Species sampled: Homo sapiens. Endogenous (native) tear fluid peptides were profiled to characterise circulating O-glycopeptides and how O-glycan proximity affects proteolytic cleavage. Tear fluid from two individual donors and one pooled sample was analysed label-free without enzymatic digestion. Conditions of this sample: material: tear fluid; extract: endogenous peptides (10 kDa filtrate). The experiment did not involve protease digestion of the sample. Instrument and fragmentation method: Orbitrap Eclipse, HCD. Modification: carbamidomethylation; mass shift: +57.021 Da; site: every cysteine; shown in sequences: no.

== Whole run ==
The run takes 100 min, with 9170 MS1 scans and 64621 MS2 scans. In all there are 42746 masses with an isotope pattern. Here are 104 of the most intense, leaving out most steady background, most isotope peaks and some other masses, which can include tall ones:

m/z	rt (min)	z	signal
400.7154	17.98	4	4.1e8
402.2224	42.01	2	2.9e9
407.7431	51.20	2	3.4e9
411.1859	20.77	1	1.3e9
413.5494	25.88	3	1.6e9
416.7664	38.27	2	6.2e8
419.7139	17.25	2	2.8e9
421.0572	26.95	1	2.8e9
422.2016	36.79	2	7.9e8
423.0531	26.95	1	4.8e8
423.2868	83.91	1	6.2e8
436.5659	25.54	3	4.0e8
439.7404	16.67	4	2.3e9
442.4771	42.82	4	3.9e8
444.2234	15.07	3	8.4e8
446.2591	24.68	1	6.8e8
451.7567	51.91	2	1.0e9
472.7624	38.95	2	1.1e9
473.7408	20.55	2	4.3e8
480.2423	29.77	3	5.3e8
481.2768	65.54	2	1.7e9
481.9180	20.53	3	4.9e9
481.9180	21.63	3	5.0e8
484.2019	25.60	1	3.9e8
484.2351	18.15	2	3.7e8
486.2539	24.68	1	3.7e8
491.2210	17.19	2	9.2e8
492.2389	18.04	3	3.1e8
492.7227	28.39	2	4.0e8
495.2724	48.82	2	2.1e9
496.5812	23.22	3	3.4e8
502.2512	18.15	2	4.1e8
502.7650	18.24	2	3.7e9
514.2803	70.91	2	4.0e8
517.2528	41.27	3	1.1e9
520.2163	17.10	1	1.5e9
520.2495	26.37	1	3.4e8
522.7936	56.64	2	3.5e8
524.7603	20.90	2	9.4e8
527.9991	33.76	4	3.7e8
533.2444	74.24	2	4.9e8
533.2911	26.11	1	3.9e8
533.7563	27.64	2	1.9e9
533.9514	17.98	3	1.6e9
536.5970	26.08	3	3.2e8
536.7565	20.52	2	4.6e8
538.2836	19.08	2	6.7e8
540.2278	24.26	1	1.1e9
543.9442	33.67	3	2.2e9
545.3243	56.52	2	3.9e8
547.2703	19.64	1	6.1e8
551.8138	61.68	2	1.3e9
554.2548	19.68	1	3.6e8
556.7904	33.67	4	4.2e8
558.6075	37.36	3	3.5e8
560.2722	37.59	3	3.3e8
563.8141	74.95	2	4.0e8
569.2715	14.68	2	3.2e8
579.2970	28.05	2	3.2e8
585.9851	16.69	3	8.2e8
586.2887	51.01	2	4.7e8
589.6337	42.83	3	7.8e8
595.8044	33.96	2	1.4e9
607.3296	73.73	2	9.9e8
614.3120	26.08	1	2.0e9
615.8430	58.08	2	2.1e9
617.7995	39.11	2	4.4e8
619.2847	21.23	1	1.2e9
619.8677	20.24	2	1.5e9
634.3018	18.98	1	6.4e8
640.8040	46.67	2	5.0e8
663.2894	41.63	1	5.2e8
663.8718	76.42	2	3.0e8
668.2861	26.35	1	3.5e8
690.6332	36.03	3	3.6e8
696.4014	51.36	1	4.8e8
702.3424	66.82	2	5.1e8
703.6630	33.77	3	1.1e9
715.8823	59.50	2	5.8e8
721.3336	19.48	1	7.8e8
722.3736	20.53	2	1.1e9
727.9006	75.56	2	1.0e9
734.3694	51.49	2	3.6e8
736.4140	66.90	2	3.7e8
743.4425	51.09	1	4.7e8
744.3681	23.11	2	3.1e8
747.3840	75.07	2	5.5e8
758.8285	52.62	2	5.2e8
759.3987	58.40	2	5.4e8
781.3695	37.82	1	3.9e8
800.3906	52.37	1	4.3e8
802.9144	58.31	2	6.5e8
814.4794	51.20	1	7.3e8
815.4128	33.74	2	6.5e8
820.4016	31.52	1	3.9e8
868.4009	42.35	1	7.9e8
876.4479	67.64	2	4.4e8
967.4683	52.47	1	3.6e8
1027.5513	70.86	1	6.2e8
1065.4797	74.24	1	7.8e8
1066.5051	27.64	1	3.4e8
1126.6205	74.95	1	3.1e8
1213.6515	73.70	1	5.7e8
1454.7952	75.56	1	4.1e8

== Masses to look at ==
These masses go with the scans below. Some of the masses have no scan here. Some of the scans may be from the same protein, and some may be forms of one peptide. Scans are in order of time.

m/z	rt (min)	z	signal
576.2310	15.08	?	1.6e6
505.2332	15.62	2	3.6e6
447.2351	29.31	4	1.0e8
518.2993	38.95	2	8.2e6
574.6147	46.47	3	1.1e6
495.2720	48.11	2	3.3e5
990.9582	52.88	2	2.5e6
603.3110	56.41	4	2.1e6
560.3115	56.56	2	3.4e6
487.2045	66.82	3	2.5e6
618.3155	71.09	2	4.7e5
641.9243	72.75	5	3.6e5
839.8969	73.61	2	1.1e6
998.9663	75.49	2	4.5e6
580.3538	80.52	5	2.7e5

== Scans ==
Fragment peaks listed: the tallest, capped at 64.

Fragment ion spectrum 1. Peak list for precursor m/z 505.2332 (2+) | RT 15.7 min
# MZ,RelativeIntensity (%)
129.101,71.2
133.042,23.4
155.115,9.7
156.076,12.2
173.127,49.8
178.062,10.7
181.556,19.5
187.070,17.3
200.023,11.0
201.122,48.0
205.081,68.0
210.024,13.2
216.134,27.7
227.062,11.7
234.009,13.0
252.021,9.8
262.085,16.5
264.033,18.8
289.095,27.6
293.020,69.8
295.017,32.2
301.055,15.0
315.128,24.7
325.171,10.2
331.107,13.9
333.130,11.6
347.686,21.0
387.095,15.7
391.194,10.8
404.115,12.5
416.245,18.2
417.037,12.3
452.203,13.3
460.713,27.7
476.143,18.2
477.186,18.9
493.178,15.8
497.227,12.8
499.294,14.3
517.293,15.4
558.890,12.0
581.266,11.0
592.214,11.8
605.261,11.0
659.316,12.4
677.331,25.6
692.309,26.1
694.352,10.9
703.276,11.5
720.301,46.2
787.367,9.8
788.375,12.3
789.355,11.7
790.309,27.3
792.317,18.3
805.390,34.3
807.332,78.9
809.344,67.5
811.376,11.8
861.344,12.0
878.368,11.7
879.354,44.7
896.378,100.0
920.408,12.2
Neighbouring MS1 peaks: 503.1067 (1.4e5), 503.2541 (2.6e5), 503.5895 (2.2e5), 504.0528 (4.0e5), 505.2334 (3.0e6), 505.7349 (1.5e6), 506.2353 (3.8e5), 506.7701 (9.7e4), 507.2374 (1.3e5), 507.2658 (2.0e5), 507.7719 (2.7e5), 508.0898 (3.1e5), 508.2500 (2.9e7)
Candidate: LSKSTCQDA
Estimated probability: 99%
Protein: Cystatin-C (CST3, P01034)
Fragment matches: y8+ = 896.378, y2+ = 205.081, y7+ = 809.344, a2+ = 173.127, b2+ = 201.122, y8-NH3+ = 879.354, b7+ = 805.390, int SK = 216.134, b8++ = 460.713, int CQ = 289.095, b6+ = 677.331, y3-H2O+ = 315.128, C(cam) immonium = 133.042, y7-NH3+ = 792.317, y4-NH3+ = 476.143, b4+ = 416.245, y2-H2O+ = 187.070, int TC = 262.085, y4+ = 493.178, b5+ = 517.293, b5-H2O+ = 499.294, b8-NH3++ = 452.203, b6-H2O+ = 659.316, b7-NH3+ = 788.375, b8+ = 920.408, y8-H2O+ = 878.368, b7-H2O+ = 787.367

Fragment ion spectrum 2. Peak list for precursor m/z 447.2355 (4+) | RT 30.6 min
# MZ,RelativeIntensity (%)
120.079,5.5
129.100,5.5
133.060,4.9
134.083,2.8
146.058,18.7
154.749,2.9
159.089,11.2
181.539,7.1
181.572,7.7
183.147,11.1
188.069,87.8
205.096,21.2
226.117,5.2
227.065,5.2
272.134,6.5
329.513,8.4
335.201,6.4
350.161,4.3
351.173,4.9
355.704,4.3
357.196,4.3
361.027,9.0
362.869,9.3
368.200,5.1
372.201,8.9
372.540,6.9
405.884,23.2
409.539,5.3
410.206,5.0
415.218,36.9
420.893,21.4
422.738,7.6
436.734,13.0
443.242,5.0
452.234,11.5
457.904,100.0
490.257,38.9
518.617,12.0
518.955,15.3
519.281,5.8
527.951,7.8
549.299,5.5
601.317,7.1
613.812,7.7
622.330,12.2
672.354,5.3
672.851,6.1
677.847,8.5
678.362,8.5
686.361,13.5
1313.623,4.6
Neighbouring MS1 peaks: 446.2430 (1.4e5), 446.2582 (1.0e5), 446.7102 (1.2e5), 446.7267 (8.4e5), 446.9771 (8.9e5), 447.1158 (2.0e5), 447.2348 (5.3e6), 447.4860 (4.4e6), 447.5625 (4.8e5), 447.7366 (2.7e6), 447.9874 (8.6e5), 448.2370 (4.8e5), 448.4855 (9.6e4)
Candidate: unidentified

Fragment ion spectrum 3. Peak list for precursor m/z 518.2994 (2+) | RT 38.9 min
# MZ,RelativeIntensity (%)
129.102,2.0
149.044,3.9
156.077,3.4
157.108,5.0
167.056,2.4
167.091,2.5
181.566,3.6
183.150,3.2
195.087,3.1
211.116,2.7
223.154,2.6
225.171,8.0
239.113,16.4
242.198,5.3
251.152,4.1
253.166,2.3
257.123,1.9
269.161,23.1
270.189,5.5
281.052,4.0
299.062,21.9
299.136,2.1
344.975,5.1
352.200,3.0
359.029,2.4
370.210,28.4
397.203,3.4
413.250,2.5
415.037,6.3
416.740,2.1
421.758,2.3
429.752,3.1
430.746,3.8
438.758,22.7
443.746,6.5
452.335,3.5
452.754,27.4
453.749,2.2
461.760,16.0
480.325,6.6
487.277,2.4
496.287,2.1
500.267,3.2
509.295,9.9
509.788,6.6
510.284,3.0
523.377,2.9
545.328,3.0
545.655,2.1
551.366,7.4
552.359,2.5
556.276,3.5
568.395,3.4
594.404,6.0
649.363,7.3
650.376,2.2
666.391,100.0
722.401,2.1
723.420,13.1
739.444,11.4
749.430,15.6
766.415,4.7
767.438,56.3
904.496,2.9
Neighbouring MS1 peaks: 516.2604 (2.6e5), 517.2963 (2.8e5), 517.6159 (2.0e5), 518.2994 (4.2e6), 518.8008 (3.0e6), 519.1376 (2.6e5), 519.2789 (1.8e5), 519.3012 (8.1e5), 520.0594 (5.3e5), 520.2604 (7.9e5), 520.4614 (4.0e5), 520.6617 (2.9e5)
Candidate: RIPIADTHL
Estimated probability: 99%
Protein: Adhesion G-protein coupled receptor V1 (ADGRV1, Q8WXG9)
Fragment matches: b6+ = 666.391, b7+ = 767.438, y3+ = 370.210, b8++ = 452.754, y2+ = 269.161, int TH = 239.113, b7-H2O+ = 749.430, a7+ = 739.444, parent-H2O++ = 509.295, b5+ = 551.366, b6-NH3+ = 649.363, b4+ = 480.325, parent-NH3++ = 509.788, b8-H2O++ = 443.746, b2+ = 270.189, a2+ = 242.198, y7+ = 766.415, y2-H2O+ = 251.152, y5+ = 556.276, a4+ = 452.335, y3-H2O+ = 352.200, b8+ = 904.496, b2-NH3+ = 253.166

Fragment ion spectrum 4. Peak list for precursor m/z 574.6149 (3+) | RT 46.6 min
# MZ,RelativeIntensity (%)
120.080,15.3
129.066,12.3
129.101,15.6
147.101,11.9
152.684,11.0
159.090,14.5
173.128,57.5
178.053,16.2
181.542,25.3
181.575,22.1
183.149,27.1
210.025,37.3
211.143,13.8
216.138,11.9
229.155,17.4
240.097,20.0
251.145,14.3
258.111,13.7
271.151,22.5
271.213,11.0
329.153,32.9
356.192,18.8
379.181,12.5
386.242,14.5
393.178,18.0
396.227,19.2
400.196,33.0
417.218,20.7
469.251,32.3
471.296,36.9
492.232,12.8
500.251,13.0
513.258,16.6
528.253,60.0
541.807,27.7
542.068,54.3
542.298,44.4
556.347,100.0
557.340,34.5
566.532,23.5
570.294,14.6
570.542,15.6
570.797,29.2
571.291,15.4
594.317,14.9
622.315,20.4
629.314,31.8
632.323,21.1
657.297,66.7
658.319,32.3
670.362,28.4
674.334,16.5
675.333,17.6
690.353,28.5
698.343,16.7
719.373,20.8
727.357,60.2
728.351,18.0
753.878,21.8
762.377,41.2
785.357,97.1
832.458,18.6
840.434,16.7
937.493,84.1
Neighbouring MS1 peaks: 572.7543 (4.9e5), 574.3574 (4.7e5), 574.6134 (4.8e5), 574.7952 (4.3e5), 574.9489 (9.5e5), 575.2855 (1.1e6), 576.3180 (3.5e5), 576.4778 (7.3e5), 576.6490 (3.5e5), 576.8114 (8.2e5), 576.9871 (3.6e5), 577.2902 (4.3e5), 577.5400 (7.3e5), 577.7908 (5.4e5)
Candidate: RNEQEQPLGQWHLS
Estimated probability: 99%
Protein: Sulfhydryl oxidase 1 (QSOX1, O00391)
Fragment matches: b6+ = 785.357, y8+ = 937.493, b5+ = 657.297, y6+ = 727.357, b4+ = 528.253, b3+ = 400.196, b5++ = 329.153, y8++ = 469.251, b2+ = 271.151, int QPLG = 396.227, y3+ = 356.192, b6++ = 393.178, y7+ = 840.434, W immonium = 159.090

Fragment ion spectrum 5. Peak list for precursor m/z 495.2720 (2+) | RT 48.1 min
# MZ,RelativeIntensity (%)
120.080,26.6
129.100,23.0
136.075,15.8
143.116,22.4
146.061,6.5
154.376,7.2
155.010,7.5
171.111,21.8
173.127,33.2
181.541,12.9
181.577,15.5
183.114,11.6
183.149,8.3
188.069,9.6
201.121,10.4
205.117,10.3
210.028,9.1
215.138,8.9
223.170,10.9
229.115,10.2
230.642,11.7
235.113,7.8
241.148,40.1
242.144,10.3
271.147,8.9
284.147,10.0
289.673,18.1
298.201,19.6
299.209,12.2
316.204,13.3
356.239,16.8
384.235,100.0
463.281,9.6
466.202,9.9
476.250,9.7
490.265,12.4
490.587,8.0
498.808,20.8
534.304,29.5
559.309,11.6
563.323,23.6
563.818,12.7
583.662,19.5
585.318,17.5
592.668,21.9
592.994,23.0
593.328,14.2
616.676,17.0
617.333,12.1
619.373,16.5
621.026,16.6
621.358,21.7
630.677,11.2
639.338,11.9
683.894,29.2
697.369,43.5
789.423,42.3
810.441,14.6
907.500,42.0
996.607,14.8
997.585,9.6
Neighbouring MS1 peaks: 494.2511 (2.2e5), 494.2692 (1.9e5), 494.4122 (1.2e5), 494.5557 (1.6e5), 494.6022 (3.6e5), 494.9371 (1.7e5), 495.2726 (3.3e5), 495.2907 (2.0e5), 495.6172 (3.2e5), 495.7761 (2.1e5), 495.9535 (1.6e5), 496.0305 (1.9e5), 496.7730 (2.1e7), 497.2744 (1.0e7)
Candidate: no reliable match

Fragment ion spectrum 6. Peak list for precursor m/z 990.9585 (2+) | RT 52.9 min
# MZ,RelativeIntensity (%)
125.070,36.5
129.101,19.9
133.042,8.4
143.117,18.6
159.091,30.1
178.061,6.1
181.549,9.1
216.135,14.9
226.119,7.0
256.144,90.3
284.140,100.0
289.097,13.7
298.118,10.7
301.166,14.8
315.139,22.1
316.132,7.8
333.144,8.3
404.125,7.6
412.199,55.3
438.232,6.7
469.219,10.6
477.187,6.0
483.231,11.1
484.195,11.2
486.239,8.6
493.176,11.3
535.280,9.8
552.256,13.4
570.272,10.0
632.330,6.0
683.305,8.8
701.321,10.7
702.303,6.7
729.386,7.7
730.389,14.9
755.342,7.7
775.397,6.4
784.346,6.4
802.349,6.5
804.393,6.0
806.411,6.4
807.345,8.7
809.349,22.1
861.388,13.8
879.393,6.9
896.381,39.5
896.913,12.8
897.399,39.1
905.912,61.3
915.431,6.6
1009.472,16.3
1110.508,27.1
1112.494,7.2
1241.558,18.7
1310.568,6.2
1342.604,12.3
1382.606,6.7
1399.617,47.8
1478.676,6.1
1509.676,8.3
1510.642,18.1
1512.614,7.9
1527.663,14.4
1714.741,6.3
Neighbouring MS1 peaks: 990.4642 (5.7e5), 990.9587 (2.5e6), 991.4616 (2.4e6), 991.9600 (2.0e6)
Against scan 1, this peptide measures about 971.45 Da heavier. The peaks in common include scan 1's y4+, y7+ and y8+.
Candidate: AVPWQGTMTLSKSTCQDA
Estimated probability: 99%
Protein: Cystatin-C (CST3, P01034)
Fragment matches: y16++ = 905.912, int PWQ = 412.199, y13+ = 1399.617, y8+ = 896.381, y16-NH3++ = 897.399, W immonium = 159.091, y10+ = 1110.508, y7+ = 809.349, y11+ = 1241.558, a2+ = 143.117, y14-NH3+ = 1510.642, y9+ = 1009.472, y14+ = 1527.663, y16-H2O++ = 896.913, y12+ = 1342.604, y4+ = 493.176, int PWQG = 469.219, int PWQGT = 570.272, C(cam) immonium = 133.042, y3+ = 333.144, y14-H2O+ = 1509.676, y14-H2O++ = 755.342, int CQD = 404.125, y13-NH3+ = 1382.606

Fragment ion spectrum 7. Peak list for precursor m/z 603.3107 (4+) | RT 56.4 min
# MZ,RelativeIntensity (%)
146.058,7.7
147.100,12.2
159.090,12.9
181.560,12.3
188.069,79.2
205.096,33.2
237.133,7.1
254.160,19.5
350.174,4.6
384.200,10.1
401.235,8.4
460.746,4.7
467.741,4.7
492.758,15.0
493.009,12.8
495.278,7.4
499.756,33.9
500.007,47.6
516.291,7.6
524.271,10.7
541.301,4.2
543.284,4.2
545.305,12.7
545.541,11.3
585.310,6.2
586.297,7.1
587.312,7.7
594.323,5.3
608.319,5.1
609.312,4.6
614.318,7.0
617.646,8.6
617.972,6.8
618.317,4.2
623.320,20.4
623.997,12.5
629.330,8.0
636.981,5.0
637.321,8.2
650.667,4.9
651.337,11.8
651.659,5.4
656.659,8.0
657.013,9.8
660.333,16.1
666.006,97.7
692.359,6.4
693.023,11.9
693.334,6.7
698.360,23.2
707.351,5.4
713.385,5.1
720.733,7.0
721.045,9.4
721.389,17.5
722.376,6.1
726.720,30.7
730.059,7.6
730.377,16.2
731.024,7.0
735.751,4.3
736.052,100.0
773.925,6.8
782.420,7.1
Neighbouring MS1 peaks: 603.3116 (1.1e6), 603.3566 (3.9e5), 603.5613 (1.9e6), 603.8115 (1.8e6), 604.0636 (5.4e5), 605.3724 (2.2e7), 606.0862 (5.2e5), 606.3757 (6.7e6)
Candidate: no confident match

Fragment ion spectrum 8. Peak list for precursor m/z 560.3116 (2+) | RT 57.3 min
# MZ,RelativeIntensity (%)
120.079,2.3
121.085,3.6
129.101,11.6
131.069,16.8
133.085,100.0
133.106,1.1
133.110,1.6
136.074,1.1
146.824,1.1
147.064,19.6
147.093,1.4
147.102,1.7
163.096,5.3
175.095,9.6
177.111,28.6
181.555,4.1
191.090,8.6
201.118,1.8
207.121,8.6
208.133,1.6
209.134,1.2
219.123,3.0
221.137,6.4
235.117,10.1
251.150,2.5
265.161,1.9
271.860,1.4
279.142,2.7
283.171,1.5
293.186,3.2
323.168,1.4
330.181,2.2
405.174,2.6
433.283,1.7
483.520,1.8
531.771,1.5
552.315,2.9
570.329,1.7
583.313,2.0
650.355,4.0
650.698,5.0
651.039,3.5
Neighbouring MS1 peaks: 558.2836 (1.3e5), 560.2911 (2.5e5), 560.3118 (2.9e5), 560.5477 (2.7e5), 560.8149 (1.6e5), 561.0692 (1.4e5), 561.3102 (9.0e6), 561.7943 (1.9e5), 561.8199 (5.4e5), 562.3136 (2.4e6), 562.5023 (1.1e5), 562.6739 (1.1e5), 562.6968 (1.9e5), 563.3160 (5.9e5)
Candidate: none found

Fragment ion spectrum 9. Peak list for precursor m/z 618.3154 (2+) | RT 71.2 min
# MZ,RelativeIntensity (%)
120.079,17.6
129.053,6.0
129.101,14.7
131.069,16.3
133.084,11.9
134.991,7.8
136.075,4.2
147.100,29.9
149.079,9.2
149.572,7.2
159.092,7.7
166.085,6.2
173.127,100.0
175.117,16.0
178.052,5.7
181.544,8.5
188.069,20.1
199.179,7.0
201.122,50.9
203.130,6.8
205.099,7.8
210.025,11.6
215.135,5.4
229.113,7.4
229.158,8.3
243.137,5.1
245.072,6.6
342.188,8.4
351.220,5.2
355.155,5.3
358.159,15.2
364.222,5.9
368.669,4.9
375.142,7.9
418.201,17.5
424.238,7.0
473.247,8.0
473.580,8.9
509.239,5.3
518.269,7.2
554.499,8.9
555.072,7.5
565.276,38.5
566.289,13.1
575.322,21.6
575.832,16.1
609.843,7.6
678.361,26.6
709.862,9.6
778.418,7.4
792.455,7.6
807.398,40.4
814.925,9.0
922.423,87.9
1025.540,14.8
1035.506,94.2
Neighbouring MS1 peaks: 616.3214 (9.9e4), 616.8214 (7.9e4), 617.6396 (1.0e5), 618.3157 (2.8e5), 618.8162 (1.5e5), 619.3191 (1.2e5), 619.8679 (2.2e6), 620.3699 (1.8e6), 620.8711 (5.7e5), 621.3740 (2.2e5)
Candidate: SIIDELFQDR
Estimated probability: 99%
Protein: Clusterin (CLU, P10909)
Fragment matches: a2+ = 173.127, y8+ = 1035.506, y7+ = 922.423, b2+ = 201.122, y6+ = 807.398, y4+ = 565.276, y5+ = 678.361, F immonium = 120.079, y3+ = 418.201, y1+ = 175.117, int IDE = 358.159, y9-NH3++ = 566.289, y8++ = 518.269

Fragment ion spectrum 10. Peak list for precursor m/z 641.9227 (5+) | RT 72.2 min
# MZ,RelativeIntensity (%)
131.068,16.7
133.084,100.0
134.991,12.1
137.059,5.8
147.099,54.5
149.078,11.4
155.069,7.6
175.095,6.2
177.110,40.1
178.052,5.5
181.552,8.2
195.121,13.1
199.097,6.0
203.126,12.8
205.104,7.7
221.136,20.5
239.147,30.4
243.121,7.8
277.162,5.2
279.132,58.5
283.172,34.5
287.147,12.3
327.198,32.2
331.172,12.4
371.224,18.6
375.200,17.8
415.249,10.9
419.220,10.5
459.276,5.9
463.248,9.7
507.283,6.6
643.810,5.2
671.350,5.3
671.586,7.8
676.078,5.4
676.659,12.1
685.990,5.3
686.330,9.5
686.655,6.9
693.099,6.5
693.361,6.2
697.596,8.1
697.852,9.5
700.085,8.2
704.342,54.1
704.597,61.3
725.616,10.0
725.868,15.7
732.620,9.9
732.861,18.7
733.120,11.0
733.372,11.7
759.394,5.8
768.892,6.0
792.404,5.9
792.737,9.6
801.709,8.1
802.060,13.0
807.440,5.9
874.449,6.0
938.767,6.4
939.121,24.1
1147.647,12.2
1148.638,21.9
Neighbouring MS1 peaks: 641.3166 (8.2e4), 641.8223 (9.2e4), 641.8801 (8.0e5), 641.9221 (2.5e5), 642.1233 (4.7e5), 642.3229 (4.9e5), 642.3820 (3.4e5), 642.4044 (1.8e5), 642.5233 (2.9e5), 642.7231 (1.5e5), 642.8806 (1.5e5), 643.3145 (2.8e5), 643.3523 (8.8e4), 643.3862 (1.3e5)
Candidate: no reliable match

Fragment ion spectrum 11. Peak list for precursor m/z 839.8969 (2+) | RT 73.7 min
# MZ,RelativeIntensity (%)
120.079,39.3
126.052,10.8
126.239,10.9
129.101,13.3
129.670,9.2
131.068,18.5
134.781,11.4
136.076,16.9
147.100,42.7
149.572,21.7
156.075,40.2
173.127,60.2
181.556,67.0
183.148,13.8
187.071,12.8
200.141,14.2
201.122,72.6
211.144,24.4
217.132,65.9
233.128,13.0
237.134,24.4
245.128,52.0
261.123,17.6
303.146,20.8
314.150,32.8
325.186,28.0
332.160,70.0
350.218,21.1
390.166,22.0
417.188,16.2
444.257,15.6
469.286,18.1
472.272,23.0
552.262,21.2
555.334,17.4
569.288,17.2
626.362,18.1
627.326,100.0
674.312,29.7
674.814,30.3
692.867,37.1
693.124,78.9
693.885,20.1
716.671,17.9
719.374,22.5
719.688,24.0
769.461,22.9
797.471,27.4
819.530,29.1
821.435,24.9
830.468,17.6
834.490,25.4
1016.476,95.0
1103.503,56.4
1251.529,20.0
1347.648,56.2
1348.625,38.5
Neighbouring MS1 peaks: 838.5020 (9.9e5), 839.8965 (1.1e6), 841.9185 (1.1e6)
Candidate: SLMPFSPYEPLNFH
Estimated probability: 99%
Protein: Clusterin (CLU, P10909)
Fragment matches: y5+ = 627.326, y8+ = 1016.476, b2+ = 201.122, b3+ = 332.160, a2+ = 173.127, y9+ = 1103.503, y11+ = 1347.648, int LM = 245.128, y1+ = 156.075, F immonium = 120.079, b3-H2O+ = 314.150, y11++ 13C = 674.814, y11++ = 674.312, int PLN = 325.186, int PL = 211.144, int PYE = 390.166, y9++ = 552.262, y2+ = 303.146, int PY = 261.123, Y immonium = 136.076, y3+ = 417.188, int PL-CO = 183.148, int PY-CO = 233.128

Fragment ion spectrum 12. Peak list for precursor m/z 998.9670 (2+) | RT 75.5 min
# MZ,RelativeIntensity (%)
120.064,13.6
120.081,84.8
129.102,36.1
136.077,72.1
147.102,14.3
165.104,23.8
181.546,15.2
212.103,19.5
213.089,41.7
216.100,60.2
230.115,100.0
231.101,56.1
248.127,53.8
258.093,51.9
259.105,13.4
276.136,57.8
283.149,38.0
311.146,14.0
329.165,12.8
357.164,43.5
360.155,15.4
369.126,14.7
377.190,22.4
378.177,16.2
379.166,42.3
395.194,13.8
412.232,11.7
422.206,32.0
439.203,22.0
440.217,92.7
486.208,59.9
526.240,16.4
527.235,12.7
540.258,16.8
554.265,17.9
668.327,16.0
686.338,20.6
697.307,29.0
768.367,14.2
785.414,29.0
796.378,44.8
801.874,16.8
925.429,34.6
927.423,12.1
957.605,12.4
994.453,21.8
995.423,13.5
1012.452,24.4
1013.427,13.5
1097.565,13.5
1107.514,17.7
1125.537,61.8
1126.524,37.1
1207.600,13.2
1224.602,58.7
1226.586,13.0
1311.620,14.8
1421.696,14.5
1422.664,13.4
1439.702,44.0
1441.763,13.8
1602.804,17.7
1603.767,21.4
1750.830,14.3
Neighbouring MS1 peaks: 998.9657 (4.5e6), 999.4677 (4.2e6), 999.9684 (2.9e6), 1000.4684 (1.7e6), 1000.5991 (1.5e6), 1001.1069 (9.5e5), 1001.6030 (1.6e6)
Candidate: [Gln->pyro-Glu]-QAKEPCVESLVSQYFQT
Estimated probability: 99%
Protein: Apolipoprotein A-II (APOA2, P02652)
Fragment matches: y2-H2O+ = 230.115, b4+ = 440.217, F immonium = 120.081, Y immonium = 136.077, b10+ = 1125.537, int SQ = 216.100, int EPCV = 486.208, b11+ = 1224.602, int FQ = 276.136, y2-NH3+ = 231.101, y2+ = 248.127, int PC = 258.093, b7+ = 796.378, b13+ = 1439.702, int PCV = 357.164, int SQY = 379.166, b8+ = 925.429, b4-H2O+ = 422.206, b6+ = 697.307, b9+ = 1012.452, y3-H2O+ = 377.190, int QYF = 439.203, b9-H2O+ = 994.453, b10-H2O++ = 554.265, b10-H2O+ = 1107.514, y4-H2O+ = 540.258, b14++ = 801.874, b12+ = 1311.620, b13-H2O+ = 1421.696, y3+ = 395.194, y1+ = 120.064, b9-NH3+ = 995.423, b13-NH3+ = 1422.664, b11-NH3+ = 1207.600

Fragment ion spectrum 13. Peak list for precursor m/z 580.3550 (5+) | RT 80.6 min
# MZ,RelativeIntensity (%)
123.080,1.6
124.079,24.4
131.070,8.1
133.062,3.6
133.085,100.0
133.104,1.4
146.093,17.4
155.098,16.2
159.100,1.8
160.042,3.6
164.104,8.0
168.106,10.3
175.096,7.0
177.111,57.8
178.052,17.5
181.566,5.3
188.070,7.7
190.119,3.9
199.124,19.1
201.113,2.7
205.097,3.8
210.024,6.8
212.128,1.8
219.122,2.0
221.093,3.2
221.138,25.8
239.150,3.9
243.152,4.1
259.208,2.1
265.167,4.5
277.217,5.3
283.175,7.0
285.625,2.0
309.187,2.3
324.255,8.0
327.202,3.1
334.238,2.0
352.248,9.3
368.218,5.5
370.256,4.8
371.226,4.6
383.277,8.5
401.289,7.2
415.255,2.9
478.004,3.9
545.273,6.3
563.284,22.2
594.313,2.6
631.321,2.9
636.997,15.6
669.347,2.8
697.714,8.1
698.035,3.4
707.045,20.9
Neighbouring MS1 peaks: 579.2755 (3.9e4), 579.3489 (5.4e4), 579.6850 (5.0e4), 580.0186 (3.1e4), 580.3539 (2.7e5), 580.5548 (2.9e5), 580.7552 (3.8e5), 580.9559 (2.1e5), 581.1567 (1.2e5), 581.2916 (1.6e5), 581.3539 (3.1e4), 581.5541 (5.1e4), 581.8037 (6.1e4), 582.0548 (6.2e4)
Candidate: unidentified

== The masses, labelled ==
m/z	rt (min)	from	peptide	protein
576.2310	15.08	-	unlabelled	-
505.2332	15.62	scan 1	LSKSTCQDA	CST3
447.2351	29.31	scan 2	unlabelled	-
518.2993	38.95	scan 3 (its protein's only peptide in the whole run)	RIPIADTHL	ADGRV1 (rests on one peptide)
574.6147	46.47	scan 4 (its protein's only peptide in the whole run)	RNEQEQPLGQWHLS	QSOX1 (rests on one peptide)
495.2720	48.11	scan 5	unlabelled	-
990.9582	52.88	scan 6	AVPWQGTMTLSKSTCQDA	CST3
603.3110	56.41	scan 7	unlabelled	-
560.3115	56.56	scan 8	unlabelled	-
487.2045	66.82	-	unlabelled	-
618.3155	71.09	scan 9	SIIDELFQDR	CLU
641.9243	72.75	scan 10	unlabelled	-
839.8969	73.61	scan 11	SLMPFSPYEPLNFH	CLU
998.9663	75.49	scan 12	[Gln->pyro-Glu]-QAKEPCVESLVSQYFQT	APOA2
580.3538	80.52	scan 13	unlabelled	-

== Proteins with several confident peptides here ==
- Scans 1 and 6: 2 peptides of Cystatin-C (CST3, P01034). These scans cover residues 129-146 of its 146 residues.
- Scans 9 and 11: 2 peptides of Clusterin (CLU, P10909). These scans cover residues 185-194 and 228-241 of its 449 residues.